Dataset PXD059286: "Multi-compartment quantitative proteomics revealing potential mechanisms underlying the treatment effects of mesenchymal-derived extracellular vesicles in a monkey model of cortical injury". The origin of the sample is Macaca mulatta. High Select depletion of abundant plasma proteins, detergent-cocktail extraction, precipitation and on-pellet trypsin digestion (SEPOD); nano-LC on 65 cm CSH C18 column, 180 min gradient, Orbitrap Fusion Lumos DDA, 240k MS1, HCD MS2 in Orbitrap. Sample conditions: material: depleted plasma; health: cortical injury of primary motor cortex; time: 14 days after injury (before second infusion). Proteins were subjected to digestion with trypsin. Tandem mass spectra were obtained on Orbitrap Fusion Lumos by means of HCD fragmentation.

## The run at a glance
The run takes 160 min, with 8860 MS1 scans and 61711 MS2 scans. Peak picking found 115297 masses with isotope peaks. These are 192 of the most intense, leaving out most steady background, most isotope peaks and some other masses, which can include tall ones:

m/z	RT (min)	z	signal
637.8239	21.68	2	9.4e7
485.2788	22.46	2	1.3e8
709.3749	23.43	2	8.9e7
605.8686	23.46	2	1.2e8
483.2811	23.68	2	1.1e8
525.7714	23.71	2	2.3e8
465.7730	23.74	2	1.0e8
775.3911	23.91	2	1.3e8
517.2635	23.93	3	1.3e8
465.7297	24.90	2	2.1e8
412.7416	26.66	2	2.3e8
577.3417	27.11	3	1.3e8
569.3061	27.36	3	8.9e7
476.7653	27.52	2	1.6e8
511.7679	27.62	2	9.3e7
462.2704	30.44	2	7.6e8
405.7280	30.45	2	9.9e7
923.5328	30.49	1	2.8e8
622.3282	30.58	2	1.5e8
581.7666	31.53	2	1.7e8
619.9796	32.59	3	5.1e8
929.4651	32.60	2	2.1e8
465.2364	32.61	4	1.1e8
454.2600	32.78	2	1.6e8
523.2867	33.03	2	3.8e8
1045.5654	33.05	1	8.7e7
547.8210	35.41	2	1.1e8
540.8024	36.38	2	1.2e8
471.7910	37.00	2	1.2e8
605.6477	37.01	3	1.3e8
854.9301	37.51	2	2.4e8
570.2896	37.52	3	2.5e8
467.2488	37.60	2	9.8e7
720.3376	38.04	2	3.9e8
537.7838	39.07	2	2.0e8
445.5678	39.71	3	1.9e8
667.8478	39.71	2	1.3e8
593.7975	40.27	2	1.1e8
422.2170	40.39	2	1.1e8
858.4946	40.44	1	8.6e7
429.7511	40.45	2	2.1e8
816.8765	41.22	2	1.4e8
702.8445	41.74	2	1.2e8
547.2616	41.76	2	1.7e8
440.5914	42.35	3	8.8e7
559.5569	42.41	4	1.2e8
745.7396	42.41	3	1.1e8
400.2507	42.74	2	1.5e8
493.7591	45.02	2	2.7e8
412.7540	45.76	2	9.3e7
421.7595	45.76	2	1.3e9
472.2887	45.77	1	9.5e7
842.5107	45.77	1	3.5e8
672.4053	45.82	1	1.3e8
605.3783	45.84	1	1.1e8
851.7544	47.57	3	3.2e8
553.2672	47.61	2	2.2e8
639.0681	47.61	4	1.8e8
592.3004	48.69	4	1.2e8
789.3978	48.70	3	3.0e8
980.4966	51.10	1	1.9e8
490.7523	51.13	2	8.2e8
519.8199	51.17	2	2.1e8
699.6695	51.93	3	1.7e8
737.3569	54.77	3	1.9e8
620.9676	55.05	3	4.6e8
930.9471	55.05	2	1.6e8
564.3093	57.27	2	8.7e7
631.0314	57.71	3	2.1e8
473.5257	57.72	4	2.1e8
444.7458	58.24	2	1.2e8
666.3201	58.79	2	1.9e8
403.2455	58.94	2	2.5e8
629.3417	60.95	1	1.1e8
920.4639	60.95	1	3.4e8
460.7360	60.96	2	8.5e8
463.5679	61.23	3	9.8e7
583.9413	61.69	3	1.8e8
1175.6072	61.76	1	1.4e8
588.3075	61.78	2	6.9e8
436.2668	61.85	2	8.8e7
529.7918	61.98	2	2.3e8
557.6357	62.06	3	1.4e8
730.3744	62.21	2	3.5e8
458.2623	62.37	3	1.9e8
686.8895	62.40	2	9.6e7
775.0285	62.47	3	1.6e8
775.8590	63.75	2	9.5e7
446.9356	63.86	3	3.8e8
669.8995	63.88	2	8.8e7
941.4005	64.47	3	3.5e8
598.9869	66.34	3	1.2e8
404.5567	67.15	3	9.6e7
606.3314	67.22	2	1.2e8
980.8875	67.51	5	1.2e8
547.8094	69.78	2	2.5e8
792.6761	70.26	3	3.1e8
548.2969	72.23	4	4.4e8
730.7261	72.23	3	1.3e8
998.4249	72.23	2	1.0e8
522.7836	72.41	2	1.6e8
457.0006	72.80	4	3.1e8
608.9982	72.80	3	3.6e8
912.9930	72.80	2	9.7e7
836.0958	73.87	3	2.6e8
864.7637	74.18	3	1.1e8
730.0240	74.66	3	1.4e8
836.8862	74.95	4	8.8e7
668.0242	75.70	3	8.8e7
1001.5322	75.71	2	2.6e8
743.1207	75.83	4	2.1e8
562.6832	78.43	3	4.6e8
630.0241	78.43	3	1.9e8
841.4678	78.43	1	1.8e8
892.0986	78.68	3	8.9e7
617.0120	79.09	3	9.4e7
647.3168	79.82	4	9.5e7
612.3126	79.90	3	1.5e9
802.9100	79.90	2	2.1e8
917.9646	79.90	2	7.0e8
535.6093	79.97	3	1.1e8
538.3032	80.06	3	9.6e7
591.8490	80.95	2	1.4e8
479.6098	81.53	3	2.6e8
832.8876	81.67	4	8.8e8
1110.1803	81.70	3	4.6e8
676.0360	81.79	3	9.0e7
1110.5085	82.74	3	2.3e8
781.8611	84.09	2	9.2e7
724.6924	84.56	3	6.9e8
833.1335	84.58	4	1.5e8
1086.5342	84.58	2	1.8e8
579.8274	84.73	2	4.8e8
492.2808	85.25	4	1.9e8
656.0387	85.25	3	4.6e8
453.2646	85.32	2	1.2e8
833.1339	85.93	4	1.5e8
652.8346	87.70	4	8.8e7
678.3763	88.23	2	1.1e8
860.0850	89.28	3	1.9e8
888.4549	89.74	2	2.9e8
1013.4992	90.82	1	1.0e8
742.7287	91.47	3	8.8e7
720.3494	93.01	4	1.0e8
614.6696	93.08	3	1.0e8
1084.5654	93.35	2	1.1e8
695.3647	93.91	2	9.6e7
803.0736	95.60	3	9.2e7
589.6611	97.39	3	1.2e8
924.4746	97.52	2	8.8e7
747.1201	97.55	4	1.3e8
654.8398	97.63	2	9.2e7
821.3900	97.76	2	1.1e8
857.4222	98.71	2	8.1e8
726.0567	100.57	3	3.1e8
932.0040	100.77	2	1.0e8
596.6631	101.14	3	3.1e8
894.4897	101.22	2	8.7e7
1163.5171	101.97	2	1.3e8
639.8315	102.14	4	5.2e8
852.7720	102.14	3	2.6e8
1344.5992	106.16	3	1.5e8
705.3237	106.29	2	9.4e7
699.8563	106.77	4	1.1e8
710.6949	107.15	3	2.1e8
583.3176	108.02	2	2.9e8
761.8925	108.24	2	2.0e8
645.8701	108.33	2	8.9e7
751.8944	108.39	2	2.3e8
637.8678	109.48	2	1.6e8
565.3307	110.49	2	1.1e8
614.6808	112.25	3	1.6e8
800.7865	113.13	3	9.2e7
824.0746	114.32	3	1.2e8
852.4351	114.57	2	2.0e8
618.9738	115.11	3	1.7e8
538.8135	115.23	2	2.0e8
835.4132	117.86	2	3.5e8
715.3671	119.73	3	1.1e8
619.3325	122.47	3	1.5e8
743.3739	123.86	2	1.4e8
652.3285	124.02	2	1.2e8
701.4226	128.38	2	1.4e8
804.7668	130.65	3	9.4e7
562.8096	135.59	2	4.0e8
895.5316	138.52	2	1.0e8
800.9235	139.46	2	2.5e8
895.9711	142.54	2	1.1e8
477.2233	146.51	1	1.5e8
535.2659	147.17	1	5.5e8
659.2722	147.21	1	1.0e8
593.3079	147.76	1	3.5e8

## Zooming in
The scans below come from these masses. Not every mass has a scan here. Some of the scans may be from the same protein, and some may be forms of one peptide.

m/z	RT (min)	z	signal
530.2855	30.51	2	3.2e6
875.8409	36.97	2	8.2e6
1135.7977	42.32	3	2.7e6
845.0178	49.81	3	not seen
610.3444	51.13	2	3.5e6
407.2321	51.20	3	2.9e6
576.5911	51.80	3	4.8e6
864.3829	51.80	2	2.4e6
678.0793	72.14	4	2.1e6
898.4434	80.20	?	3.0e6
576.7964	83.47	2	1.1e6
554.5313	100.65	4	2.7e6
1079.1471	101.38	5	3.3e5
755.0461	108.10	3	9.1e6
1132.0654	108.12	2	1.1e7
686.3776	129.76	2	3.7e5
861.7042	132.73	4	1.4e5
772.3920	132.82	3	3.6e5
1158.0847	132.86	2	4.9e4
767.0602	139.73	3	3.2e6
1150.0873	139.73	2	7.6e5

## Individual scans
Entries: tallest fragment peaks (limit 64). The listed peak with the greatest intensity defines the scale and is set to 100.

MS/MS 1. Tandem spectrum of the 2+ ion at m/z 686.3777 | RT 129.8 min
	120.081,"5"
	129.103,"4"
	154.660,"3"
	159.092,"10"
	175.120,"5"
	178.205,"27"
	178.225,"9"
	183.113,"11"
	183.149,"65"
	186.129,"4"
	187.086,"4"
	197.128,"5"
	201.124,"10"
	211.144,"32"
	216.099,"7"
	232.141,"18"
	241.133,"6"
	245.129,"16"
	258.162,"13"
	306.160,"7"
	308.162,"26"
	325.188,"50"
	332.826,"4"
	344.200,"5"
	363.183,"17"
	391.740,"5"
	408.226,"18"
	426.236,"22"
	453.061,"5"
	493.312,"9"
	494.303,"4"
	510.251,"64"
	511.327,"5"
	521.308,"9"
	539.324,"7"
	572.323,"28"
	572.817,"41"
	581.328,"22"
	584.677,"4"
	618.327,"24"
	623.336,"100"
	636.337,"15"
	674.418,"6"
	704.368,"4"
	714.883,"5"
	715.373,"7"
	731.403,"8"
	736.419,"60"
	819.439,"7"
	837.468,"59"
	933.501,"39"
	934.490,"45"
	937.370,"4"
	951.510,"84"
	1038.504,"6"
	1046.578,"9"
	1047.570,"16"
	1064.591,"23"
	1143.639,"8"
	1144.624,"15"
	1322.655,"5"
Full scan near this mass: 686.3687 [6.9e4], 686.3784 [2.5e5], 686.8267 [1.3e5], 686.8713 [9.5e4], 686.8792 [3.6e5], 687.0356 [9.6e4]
Match: no confident match

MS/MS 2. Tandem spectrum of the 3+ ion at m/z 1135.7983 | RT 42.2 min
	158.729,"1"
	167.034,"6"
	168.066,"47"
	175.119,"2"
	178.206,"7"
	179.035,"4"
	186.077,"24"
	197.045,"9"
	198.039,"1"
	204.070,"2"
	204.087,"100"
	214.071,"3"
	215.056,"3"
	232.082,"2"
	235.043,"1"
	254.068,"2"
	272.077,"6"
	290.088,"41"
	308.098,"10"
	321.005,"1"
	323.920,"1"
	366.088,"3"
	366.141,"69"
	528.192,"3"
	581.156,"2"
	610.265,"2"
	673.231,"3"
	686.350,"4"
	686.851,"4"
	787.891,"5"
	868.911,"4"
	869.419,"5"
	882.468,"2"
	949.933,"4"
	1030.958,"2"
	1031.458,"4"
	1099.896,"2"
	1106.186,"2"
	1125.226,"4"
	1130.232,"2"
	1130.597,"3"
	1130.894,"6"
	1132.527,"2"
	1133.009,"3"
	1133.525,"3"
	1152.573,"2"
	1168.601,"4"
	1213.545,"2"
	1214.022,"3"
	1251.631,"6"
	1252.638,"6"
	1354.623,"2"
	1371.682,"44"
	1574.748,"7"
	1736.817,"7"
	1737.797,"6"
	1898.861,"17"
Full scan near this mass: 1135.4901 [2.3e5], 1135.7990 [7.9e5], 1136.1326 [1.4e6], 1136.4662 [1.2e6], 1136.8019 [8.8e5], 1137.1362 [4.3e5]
Match: none found

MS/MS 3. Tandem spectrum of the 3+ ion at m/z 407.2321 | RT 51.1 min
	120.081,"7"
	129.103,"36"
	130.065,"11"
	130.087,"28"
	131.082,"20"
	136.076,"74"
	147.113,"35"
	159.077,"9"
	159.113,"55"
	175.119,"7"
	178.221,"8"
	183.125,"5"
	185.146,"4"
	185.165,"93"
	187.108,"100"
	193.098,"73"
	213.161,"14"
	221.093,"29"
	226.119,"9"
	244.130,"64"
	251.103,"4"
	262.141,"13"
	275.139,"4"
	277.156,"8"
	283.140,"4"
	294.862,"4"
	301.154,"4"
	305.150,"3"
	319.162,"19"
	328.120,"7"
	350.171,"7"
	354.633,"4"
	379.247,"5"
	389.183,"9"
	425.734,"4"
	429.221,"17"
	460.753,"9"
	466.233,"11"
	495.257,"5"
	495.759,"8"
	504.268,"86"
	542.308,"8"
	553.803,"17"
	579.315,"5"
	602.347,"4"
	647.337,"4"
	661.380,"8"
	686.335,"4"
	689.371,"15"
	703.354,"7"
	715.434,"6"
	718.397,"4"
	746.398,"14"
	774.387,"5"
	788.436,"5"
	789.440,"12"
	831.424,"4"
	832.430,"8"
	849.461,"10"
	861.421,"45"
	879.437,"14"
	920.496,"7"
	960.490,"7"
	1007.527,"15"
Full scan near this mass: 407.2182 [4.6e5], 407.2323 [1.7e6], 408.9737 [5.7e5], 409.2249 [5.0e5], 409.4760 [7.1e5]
Match: LVSANRLFGDK
Reliability: 0.99
Source protein: Antithrombin-III (SERPINC1, A0N066)
Fragment matches:
147.113	y1
262.141	y2
319.162	y3
466.233	y4
579.315	y5
849.461	y7
920.496	y8
460.753	y8(2+)
1007.527	y9
504.268	y9(2+)
553.803	y10(2+)
213.161	b2
129.103	y1-18
130.087	y1-17
244.130	y2-18
301.154	y3-18
718.397	y6-17
832.430	y7-17
495.759	y9-17(2+)
185.165	a2
131.082	internal-SA-28
159.077	internal-SA
159.113	internal-VS-28
187.108	internal-VS
429.221	internal-SANR
120.081	imm. F

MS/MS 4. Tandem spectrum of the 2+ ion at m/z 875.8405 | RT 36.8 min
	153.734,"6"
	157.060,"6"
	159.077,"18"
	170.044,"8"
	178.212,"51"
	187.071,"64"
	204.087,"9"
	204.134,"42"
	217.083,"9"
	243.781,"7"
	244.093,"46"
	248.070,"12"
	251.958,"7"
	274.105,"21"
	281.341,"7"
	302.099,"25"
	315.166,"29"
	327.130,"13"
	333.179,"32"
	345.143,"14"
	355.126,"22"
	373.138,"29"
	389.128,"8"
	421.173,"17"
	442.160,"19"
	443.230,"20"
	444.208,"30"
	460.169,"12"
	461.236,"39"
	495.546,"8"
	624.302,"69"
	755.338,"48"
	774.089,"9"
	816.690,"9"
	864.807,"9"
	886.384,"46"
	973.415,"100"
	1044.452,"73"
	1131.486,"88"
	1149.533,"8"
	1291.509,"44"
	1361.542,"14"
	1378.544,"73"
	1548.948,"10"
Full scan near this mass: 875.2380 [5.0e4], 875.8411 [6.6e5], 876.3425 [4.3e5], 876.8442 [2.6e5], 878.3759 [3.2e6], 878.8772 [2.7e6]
Match: ADGESC(cam)SASMMYQEGK
Reliability: 0.99
Source protein: Antithrombin-III (SERPINC1, A0N066)
Fragment matches:
204.134	y2
333.179	y3
461.236	y4
624.302	y5
755.338	y6
886.384	y7
973.415	y8
1044.452	y9
1131.486	y10
1291.509	y11
1378.544	y12
187.071	b2
244.093	b3
373.138	b4
460.169	b5
315.166	y3-18
443.230	y4-18
444.208	y4-17
1361.542	y12-17
355.126	b4-18
442.160	b5-18
159.077	a2
345.143	a4
217.083	internal-ES
248.070	internal-SC(cam)
274.105	internal-GES
302.099	internal-DGE
421.173	internal-YQE

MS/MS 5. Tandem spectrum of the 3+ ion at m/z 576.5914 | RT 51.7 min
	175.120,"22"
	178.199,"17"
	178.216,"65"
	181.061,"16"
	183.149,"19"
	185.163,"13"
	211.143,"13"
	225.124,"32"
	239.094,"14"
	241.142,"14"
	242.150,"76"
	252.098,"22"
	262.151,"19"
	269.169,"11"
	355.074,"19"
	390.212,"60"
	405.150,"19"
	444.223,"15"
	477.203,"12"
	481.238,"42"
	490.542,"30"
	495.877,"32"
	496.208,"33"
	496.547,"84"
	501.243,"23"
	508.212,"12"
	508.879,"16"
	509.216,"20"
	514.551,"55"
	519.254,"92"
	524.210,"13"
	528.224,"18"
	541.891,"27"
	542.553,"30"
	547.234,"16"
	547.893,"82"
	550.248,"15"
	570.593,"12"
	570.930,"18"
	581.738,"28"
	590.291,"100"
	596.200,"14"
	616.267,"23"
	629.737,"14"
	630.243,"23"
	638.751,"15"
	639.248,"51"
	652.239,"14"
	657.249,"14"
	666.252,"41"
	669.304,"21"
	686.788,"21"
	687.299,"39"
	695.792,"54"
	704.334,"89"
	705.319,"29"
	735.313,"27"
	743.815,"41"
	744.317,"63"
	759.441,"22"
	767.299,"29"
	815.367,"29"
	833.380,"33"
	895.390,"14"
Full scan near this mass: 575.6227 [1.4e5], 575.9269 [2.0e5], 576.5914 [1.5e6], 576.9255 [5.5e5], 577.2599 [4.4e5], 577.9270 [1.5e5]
Match: LQPLDFKENAEQSR and an iron(III) ion in place of three protons (+52.911 Da), position not fixed by the fragments
Reliability: 0.90
Source protein: Antithrombin-III (SERPINC1, A0N066)
Fragment matches:
175.120	y1
262.151	y2
390.212	y3
519.254	y4
590.291	y5
704.334	y6
833.380	y7
481.238	y8(2+)
638.751	y10(2+)
743.815	y12(2+)
496.208	y12(3+)
242.150	b2
767.299	b6
895.390	b7
501.243	y4-18
687.299	y6-17
815.367	y7-18
629.737	y10-18(2+)
225.124	b2-17
570.593	prec-18(3+)
570.930	prec-18(3+) isotope
744.317	y12(2+) isotope

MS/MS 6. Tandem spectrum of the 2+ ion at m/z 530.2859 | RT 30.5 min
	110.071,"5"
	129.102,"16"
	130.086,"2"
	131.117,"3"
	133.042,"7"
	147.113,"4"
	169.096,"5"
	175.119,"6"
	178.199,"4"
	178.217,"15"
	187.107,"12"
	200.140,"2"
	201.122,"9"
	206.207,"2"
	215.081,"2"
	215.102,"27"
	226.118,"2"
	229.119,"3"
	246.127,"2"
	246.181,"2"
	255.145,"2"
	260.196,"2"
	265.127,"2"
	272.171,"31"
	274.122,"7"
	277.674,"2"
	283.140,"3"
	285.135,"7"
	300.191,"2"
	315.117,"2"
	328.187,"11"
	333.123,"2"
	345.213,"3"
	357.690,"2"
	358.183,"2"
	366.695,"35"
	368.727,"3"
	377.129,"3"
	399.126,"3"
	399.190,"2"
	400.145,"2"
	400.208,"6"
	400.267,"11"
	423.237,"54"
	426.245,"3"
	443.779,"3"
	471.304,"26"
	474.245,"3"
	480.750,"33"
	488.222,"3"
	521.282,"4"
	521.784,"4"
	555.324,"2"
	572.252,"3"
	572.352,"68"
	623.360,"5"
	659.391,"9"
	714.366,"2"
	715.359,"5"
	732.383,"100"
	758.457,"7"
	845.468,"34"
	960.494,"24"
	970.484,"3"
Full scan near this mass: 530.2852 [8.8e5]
Match: VDIC(cam)TAKPR
Reliability: 0.99
Source protein: Antithrombin-III (SERPINC1, A0N066)
Fragment matches:
175.119	y1
272.171	y2
400.267	y3
471.304	y4
572.352	y5
732.383	y6
366.695	y6(2+)
845.468	y7
423.237	y7(2+)
960.494	y8
480.750	y8(2+)
215.102	b2
328.187	b3
488.222	b4
255.145	y2-17
555.324	y5-17
277.674	y5-18(2+)
714.366	y6-18
715.359	y6-17
357.690	y6-18(2+)
358.183	y6-17(2+)
187.107	a2
300.191	a3
521.282	prec-18(2+)
200.140	internal-AK
201.122	internal-DI-28
229.119	internal-DI
246.127	internal-IC(cam)-28
274.122	internal-IC(cam)
333.123	internal-C(cam)TA
133.042	imm. C(cam)
521.784	prec-18(2+) isotope

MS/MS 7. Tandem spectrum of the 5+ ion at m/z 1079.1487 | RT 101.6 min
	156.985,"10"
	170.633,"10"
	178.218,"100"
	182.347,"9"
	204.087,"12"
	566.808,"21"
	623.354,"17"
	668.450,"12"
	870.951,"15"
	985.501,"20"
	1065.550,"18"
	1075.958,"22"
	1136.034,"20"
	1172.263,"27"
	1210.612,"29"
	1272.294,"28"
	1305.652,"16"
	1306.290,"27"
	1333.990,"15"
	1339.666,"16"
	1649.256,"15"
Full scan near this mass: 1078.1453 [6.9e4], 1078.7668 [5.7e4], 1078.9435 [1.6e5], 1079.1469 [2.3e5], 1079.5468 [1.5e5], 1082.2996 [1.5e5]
Match: no confident match

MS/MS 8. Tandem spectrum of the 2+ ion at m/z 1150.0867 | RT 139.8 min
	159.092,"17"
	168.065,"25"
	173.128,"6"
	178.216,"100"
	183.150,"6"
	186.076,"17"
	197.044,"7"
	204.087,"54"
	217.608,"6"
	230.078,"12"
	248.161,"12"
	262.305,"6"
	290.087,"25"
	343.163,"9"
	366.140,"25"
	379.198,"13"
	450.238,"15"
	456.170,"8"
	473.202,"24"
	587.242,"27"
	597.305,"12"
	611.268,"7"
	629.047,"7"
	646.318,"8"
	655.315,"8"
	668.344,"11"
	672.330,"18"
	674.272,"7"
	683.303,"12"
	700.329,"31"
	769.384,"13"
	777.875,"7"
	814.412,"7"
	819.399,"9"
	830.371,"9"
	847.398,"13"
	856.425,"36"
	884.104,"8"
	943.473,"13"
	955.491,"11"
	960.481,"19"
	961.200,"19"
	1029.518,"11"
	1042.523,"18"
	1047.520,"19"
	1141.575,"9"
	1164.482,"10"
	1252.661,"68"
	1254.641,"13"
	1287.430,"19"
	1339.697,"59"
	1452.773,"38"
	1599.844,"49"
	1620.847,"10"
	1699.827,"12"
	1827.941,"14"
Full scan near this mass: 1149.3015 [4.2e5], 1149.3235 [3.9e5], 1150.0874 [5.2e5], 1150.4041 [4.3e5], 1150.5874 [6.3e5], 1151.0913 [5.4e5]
Match: NDKDNIFLSPLSVSTAFAMTK
Reliability: 0.99
Source protein: Antithrombin-III (SERPINC1, A0N066)
Fragment matches:
248.161	y2
379.198	y3
450.238	y4
597.305	y5
668.344	y6
769.384	y7
856.425	y8
955.491	y9
1042.523	y10
1252.661	y12
1339.697	y13
1452.773	y14
1599.844	y15
230.078	b2
473.202	b4
587.242	b5
700.329	b6
847.398	b7
960.481	b8
1047.520	b9
456.170	b4-17
683.303	b6-17
830.371	b7-17
1029.518	b9-18
672.330	a6
819.399	a7
1141.575	prec-17(2+)
343.163	internal-DNI

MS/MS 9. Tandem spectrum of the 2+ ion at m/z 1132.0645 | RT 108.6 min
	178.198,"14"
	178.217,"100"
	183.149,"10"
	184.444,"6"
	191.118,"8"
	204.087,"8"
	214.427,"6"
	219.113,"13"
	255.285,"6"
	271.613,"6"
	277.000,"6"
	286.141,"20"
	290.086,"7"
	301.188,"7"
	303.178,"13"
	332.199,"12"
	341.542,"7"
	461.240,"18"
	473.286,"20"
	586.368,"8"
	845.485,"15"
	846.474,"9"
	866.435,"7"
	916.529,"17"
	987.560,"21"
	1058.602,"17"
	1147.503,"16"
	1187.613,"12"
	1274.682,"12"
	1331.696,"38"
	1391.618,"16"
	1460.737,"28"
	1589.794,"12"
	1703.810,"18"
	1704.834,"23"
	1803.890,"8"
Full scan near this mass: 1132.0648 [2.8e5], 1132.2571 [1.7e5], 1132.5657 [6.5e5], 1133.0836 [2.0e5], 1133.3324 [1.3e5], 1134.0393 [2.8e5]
Match: AFLEVNEEGSEAAASTAIGIAGR
Reliability: 0.99
Source protein: Antithrombin-III (SERPINC1, A0N066)
Fragment matches:
303.178	y3
473.286	y5
586.368	y6
845.485	y9
916.529	y10
987.560	y11
1058.602	y12
1274.682	y14
1331.696	y15
1460.737	y16
1589.794	y17
1703.810	y18
219.113	b2
332.199	b3
461.240	b4
191.118	a2

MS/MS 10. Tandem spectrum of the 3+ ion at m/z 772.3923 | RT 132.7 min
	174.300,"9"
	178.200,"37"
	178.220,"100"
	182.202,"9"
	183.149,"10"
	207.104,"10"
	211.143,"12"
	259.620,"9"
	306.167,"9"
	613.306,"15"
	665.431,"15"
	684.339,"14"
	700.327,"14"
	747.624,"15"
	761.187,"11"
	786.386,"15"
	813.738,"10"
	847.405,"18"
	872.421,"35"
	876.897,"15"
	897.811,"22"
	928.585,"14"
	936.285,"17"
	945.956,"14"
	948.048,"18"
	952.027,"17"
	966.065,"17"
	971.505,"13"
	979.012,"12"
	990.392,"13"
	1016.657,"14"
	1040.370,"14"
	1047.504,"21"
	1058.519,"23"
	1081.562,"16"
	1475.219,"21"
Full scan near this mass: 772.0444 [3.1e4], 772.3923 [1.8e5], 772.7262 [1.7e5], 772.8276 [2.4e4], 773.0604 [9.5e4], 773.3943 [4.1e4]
Against scan 8, this peptide measures about 16.00 Da heavier. The peaks in common include that scan's b6, b7 and b9. Shifted by that mass: that scan's y5 to 613.306, y6 to 684.339, y8 to 872.421, y9 to 971.505, y10 to 1058.519.
Match: NDKDNIFLSPLSVSTAFAM(ox)TK
Reliability: 0.90
Source protein: Antithrombin-III (SERPINC1, A0N066)
Fragment matches:
613.306	y5
684.339	y6
872.421	y8
971.505	y9
1058.519	y10
700.327	b6
847.405	b7
1047.504	b9

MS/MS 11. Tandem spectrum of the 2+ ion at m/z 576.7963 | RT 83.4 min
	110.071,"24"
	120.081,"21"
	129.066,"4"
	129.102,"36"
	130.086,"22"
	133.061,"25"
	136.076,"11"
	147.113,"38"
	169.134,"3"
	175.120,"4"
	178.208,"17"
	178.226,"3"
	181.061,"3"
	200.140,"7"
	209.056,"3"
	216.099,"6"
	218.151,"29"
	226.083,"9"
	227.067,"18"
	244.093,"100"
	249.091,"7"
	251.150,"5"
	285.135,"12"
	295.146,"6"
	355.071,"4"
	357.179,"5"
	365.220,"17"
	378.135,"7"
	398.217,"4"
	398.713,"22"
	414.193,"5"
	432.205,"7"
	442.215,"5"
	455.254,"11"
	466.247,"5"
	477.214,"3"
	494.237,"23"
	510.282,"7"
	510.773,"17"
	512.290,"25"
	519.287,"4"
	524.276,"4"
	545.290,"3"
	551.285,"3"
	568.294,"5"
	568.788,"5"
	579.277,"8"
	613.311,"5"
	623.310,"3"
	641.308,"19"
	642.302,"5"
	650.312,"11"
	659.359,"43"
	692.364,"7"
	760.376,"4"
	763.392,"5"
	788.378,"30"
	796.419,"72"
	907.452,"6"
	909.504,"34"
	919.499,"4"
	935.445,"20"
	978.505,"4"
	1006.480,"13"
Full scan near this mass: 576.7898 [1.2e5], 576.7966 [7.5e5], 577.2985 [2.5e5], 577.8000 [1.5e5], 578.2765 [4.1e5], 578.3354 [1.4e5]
Match: DQIHFFFAK
Reliability: 0.99
Source protein: Antithrombin-III (SERPINC1, A0N066)
Fragment matches:
147.113	y1
218.151	y2
365.220	y3
512.290	y4
659.359	y5
796.419	y6
398.713	y6(2+)
909.504	y7
455.254	y7(2+)
519.287	y8(2+)
244.093	b2
357.179	b3
494.237	b4
641.308	b5
788.378	b6
935.445	b7
1006.480	b8
129.102	y1-18
130.086	y1-17
200.140	y2-18
510.773	y8-17(2+)
226.083	b2-18
227.067	b2-17
477.214	b4-17
216.099	a2
466.247	a4
613.311	a5
907.452	a7
251.150	internal-IH
285.135	internal-HF
295.146	internal-FF
432.205	internal-HFF
442.215	internal-FFF
545.290	internal-IHFF
579.277	internal-HFFF
110.071	imm. H
120.081	imm. F

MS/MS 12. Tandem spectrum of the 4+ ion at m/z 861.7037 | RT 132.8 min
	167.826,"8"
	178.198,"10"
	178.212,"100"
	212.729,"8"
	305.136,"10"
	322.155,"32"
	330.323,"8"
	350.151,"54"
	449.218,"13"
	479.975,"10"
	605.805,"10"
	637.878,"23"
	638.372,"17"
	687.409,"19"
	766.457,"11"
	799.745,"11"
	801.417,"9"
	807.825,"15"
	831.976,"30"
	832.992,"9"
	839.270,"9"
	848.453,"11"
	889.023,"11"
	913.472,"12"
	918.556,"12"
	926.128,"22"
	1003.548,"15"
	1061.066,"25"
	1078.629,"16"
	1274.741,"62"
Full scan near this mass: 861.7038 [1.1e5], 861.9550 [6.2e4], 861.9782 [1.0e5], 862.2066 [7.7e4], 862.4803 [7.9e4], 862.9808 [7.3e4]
Match: unassigned

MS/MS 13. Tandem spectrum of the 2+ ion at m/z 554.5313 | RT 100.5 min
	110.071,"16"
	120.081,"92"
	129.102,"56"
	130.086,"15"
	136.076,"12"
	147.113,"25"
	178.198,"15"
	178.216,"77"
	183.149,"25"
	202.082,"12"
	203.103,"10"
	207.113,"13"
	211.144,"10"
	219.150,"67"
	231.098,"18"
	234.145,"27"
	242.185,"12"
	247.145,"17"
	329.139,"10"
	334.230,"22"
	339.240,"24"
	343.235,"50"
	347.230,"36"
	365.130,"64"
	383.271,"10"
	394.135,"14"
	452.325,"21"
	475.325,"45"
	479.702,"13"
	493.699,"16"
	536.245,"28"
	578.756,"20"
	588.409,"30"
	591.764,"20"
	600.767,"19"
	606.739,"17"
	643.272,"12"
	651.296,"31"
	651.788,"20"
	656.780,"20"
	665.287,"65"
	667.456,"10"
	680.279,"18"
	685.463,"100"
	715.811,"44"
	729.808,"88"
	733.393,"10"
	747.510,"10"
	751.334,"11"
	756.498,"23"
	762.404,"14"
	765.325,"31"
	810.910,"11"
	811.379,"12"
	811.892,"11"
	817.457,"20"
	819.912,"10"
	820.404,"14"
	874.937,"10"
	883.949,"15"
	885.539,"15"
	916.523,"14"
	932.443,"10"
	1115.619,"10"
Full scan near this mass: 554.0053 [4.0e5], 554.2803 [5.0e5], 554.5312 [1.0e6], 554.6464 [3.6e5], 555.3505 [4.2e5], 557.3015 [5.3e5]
Match: no confident match

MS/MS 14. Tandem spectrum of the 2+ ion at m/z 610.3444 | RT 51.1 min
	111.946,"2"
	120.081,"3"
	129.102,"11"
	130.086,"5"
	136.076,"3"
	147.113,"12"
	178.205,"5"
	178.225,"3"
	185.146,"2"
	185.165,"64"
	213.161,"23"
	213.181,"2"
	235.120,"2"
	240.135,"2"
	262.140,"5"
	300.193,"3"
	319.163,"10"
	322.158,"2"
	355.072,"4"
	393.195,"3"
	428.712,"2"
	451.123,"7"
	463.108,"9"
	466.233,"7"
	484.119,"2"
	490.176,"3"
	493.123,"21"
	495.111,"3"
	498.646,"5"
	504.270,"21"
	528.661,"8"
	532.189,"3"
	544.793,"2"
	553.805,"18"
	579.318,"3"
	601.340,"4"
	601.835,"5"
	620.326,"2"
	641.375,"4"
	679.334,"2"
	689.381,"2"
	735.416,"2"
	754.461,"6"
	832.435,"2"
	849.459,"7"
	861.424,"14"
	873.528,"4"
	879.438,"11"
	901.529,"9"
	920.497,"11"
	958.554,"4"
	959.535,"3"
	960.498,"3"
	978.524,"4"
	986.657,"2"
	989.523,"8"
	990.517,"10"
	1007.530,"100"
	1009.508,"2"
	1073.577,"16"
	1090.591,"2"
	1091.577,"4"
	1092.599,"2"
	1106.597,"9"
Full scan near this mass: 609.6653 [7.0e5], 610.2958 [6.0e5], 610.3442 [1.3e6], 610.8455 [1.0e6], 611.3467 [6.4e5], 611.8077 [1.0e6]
Same neutral mass as scan 3, at another charge and at about the same time. The peaks in common include scan 3's y3, y4, y5, y7, y8, y9, y9(2+) and y10(2+).
Match: LVSANRLFGDK
Reliability: 0.99
Source protein: Antithrombin-III (SERPINC1, A0N066)
Fragment matches:
147.113	y1
262.140	y2
319.163	y3
466.233	y4
579.318	y5
735.416	y6
849.459	y7
920.497	y8
1007.530	y9
504.270	y9(2+)
1106.597	y10
553.805	y10(2+)
213.161	b2
300.193	b3
641.375	b6
754.461	b7
901.529	b8
958.554	b9
1073.577	b10
129.102	y1-18
130.086	y1-17
832.435	y7-17
989.523	y9-18
544.793	y10-18(2+)
185.165	a2
873.528	a8
601.340	prec-18(2+)
601.835	prec-17(2+)
120.081	imm. F

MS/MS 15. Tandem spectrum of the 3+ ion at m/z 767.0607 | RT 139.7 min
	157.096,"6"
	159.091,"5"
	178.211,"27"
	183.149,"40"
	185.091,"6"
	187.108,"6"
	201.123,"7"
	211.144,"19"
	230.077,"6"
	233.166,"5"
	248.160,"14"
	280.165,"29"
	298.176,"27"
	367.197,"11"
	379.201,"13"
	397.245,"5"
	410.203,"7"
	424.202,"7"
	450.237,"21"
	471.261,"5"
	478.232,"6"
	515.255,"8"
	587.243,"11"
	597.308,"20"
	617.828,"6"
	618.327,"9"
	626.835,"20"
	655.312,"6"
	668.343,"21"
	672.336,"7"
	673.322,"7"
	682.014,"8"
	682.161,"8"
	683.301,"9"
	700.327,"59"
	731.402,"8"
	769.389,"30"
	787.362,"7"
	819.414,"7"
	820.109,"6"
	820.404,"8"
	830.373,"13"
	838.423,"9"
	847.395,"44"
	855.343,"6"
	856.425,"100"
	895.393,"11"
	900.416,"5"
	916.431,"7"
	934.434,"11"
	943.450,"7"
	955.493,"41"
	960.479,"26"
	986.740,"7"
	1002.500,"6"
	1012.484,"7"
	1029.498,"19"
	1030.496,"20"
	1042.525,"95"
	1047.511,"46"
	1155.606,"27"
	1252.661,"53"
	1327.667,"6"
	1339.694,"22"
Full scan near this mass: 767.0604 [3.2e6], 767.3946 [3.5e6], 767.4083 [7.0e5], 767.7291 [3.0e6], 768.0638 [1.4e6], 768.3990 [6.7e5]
Same neutral mass as scan 8, in a different charge state and at about the same time. Recurring here: that scan's y5, y6, y7, y8, y9, y10, y12 and y13.
Match: NDKDNIFLSPLSVSTAFAMTK
Reliability: 0.99
Source protein: Antithrombin-III (SERPINC1, A0N066)
Fragment matches:
248.160	y2
379.201	y3
450.237	y4
597.308	y5
668.343	y6
769.389	y7
856.425	y8
955.493	y9
1042.525	y10
1155.606	y11
1252.661	y12
626.835	y12(2+)
1339.694	y13
230.077	b2
587.243	b5
700.327	b6
847.395	b7
424.202	b7(2+)
960.479	b8
1047.511	b9
617.828	y12-18(2+)
618.327	y12-17(2+)
683.301	b6-17
830.373	b7-17
943.450	b8-17
1029.498	b9-18
515.255	b9-18(2+)
672.336	a6
157.096	internal-SP-28
183.149	internal-PL-28
185.091	internal-SP
187.108	internal-SV
201.123	internal-LS
211.144	internal-PL
280.165	internal-LSP-18
298.176	internal-LSP
397.245	internal-PLSV
1030.496	b9-18 isotope

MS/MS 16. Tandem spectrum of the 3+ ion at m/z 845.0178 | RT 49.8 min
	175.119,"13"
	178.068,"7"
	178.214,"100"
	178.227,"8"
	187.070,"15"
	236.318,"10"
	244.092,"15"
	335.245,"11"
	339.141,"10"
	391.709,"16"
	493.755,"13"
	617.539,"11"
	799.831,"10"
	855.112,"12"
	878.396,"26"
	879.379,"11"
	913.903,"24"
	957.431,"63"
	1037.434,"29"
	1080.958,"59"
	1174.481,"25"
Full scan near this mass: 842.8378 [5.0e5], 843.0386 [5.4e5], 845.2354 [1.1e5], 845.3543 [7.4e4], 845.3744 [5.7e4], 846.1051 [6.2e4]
Match: ADGESC(cam)SASMMYQEGKFC(cam)YRR
Reliability: 0.90
Source protein: Antithrombin-III (SERPINC1, A0N066)
Fragment matches:
175.119	y1
493.755	y7(2+)
878.396	y13(2+)
913.903	y14(2+)
957.431	y15(2+)
1037.434	y16(2+)
1080.958	y17(2+)
187.070	b2
244.092	b3

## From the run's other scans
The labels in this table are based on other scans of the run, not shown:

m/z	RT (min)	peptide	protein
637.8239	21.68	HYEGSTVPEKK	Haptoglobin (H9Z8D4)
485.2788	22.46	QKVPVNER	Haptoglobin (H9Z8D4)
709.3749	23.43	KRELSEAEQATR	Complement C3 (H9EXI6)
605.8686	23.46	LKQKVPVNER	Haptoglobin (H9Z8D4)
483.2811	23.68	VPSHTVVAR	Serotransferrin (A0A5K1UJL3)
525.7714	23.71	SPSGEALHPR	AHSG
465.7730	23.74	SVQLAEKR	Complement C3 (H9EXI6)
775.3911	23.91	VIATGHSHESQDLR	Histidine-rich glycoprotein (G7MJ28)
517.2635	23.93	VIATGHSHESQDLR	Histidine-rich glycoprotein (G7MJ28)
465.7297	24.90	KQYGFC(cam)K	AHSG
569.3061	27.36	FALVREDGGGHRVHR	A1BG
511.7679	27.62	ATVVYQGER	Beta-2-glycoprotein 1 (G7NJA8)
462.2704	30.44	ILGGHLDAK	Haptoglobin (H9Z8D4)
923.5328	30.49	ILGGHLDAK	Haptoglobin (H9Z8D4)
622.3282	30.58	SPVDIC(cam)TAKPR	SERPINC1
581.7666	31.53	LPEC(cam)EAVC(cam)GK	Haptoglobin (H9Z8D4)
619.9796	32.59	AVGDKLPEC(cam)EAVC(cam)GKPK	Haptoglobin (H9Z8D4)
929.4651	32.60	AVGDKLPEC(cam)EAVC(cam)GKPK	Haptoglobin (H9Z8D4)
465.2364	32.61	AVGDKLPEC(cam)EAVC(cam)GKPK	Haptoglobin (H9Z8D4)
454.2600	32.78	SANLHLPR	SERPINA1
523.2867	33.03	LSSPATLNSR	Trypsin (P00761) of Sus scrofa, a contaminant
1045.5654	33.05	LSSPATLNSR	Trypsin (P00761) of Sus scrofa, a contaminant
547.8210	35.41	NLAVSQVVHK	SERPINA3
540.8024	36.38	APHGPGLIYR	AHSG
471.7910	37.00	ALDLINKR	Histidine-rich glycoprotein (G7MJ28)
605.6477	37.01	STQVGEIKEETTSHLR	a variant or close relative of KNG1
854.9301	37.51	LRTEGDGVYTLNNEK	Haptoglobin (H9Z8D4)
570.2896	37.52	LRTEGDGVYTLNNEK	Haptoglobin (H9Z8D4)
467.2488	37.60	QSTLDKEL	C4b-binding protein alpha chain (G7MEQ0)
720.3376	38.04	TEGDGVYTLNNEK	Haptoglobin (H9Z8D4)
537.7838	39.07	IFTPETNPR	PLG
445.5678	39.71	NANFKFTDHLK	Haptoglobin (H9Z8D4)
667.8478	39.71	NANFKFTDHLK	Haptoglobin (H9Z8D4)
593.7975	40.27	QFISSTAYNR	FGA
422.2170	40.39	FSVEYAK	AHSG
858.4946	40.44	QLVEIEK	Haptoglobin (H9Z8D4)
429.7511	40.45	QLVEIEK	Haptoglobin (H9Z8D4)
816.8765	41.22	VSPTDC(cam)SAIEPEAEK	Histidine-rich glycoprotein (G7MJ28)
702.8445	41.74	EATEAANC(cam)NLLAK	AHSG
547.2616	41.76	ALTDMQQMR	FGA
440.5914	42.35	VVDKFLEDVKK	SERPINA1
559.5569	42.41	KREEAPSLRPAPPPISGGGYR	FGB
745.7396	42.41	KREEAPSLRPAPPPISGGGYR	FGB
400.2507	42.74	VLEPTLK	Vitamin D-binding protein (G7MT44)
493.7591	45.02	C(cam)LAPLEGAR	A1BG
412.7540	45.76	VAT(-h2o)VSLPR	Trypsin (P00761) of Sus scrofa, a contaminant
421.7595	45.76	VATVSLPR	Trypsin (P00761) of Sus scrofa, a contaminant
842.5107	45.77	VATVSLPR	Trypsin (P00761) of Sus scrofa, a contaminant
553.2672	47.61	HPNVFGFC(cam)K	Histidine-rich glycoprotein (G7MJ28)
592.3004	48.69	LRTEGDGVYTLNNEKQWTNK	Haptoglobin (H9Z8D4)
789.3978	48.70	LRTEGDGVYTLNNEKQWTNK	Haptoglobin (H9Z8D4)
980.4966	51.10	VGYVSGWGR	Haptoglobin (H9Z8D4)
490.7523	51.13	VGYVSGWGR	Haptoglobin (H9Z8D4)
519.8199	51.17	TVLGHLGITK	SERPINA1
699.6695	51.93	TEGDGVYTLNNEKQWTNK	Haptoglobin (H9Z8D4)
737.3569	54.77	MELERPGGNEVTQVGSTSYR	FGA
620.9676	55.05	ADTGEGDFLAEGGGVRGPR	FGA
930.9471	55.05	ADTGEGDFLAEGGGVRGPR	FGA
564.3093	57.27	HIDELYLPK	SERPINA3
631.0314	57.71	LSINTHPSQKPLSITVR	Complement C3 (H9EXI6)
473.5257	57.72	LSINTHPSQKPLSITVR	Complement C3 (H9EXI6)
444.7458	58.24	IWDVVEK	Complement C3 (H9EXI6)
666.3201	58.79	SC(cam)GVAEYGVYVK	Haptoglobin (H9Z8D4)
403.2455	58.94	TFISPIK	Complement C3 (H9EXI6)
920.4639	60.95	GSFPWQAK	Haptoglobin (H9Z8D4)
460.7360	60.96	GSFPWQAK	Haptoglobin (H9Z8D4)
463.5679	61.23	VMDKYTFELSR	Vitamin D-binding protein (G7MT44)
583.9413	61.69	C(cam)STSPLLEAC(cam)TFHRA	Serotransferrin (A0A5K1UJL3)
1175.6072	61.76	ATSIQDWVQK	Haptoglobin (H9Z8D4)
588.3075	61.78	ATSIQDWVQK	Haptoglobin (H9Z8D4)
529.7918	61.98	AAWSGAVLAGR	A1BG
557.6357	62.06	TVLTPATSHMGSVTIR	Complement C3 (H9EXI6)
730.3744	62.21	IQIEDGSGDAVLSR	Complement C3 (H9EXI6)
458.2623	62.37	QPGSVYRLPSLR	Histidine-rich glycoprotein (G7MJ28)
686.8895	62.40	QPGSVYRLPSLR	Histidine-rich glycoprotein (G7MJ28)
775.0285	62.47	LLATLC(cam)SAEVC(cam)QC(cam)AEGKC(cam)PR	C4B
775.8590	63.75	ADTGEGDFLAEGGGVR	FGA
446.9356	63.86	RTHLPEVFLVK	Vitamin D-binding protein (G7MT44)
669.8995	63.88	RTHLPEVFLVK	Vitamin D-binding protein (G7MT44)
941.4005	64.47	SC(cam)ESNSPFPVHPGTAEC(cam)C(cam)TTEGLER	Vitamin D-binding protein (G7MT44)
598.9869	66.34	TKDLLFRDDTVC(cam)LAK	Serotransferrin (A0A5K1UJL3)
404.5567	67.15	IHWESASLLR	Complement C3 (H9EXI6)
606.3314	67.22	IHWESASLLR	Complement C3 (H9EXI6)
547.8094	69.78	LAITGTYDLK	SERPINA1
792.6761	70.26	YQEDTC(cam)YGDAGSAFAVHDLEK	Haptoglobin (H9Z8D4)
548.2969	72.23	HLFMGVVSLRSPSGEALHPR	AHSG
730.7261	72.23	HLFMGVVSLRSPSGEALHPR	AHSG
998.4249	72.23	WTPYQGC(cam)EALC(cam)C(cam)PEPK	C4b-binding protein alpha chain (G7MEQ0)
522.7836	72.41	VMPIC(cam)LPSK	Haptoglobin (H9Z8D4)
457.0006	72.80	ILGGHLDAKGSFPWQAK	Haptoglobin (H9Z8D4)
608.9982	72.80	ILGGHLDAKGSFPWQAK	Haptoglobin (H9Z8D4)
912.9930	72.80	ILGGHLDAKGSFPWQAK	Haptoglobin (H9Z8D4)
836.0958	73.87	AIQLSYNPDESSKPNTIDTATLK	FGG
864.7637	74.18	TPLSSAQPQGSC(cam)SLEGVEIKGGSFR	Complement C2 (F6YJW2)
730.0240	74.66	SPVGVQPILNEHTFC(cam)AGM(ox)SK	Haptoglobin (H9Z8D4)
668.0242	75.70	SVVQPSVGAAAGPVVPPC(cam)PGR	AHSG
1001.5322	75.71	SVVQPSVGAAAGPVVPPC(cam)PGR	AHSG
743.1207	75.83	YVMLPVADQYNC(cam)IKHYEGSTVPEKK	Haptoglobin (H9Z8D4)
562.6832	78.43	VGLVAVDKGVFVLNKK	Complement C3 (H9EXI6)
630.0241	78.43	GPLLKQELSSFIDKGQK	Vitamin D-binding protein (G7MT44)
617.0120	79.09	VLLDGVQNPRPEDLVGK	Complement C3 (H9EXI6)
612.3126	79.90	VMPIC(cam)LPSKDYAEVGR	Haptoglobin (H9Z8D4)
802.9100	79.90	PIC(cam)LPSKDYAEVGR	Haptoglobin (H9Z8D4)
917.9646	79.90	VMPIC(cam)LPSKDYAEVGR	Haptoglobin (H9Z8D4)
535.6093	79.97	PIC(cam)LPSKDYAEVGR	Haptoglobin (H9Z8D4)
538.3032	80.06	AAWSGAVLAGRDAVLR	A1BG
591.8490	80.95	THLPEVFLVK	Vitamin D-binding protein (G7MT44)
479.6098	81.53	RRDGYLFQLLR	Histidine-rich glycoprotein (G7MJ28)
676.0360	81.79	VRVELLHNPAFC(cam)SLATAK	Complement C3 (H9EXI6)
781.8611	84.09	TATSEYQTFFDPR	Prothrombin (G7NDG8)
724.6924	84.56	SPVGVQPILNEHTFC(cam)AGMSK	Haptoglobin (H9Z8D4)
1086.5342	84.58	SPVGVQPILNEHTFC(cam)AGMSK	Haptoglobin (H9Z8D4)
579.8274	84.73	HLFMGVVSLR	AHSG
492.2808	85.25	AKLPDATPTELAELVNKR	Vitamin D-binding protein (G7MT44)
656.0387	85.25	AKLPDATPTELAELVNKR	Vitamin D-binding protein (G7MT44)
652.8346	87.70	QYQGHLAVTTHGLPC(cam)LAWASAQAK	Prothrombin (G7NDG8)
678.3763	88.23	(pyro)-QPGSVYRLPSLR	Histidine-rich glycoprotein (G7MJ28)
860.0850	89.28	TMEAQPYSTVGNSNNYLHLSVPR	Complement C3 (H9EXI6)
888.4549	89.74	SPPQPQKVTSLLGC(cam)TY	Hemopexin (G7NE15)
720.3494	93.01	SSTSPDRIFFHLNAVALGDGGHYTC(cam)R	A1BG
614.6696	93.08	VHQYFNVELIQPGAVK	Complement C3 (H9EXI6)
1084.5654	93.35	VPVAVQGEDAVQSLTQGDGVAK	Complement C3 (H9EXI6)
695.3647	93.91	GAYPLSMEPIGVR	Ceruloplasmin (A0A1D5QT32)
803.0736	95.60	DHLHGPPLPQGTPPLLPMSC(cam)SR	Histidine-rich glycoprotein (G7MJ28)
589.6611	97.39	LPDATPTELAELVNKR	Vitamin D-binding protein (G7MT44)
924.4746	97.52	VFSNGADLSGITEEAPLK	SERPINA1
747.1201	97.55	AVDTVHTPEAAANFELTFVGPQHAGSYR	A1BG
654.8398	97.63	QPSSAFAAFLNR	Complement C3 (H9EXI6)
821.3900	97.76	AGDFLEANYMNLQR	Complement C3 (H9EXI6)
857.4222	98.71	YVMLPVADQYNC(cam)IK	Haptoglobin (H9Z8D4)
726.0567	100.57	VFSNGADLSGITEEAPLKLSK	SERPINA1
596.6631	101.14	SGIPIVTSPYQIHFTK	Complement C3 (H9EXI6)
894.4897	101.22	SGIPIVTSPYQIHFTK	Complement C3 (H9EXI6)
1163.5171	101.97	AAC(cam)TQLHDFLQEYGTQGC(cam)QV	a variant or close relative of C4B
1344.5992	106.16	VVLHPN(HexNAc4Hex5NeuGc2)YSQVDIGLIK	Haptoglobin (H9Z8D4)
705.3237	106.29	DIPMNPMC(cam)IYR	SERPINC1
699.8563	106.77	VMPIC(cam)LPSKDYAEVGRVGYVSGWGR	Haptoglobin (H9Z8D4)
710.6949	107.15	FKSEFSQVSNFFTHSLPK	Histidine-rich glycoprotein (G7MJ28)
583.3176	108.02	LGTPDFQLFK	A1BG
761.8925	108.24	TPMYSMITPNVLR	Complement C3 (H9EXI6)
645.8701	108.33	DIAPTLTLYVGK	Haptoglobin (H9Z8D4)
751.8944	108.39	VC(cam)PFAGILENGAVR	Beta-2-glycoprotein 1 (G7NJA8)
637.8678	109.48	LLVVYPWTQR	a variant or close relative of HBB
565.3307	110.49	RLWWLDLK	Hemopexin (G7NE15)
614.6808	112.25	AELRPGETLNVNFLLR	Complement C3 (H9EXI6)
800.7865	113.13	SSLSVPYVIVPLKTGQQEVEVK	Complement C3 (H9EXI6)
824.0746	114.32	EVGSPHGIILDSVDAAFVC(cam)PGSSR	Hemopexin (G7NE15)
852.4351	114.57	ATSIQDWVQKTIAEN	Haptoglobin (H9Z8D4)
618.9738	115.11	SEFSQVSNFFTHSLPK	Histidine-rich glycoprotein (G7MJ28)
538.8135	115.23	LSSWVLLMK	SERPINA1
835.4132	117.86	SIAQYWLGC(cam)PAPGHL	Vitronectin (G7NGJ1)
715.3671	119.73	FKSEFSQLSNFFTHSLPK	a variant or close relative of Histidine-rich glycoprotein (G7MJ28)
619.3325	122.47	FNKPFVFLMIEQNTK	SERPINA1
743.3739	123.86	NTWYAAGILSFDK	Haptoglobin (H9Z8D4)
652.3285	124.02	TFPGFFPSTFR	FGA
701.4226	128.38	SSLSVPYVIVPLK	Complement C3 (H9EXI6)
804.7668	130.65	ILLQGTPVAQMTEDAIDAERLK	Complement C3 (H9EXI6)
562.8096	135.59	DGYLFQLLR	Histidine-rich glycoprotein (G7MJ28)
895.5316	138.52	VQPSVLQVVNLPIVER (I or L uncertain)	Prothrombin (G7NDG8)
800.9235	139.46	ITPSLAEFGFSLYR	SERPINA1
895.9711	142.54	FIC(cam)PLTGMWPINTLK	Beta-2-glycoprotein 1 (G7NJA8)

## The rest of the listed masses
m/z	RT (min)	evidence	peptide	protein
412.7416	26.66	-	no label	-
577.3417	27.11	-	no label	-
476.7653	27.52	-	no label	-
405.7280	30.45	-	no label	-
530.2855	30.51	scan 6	VDIC(cam)TAKPR	SERPINC1
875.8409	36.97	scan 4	ADGESC(cam)SASMMYQEGK	SERPINC1
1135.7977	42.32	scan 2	no label	-
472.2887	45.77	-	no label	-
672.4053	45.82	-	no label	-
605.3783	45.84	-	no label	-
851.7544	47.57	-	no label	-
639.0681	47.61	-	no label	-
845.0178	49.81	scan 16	ADGESC(cam)SASMMYQEGKFC(cam)YRR	SERPINC1
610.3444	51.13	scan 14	LVSANRLFGDK	SERPINC1
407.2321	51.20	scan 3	LVSANRLFGDK	SERPINC1
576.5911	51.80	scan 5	LQPLDFKENAEQSR plus an iron(III) ion in place of three protons (+52.911 Da), site not determined	SERPINC1
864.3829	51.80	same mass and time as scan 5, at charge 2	LQPLDFKENAEQSR, carrying an iron(III) ion in place of three protons (+52.911 Da) at an undetermined site	SERPINC1
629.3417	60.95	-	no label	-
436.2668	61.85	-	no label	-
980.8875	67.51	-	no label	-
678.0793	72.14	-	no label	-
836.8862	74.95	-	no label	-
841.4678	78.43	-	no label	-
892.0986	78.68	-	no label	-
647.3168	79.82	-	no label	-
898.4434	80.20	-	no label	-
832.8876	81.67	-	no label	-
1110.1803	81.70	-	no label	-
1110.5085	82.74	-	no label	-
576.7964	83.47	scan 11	DQIHFFFAK	SERPINC1
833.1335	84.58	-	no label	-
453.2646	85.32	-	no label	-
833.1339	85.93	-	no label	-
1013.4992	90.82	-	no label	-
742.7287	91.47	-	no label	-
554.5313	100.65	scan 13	no label	-
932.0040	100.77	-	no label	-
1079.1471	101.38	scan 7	no label	-
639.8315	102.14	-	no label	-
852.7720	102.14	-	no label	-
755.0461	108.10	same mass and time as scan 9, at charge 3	AFLEVNEEGSEAAASTAIGIAGR	SERPINC1
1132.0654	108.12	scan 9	AFLEVNEEGSEAAASTAIGIAGR	SERPINC1
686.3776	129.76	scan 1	no label	-
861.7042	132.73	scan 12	no label	-
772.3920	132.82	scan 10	NDKDNIFLSPLSVSTAFAM(ox)TK	SERPINC1
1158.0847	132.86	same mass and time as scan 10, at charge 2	NDKDNIFLSPLSVSTAFAM(ox)TK	SERPINC1
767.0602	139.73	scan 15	NDKDNIFLSPLSVSTAFAMTK	SERPINC1
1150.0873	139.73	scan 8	NDKDNIFLSPLSVSTAFAMTK	SERPINC1
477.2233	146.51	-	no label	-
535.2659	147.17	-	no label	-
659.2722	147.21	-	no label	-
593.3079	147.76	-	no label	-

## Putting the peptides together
- Scans 3, 4, 5, 6, 8, 9, 10, 11, 14, 15 and 16: 8 peptides of Antithrombin-III (SERPINC1, A0N066). These scans cover residues 37-45, 103-123, 149-157, 172-182, 202-215, 274-294 and 403-425 of its 464 residues.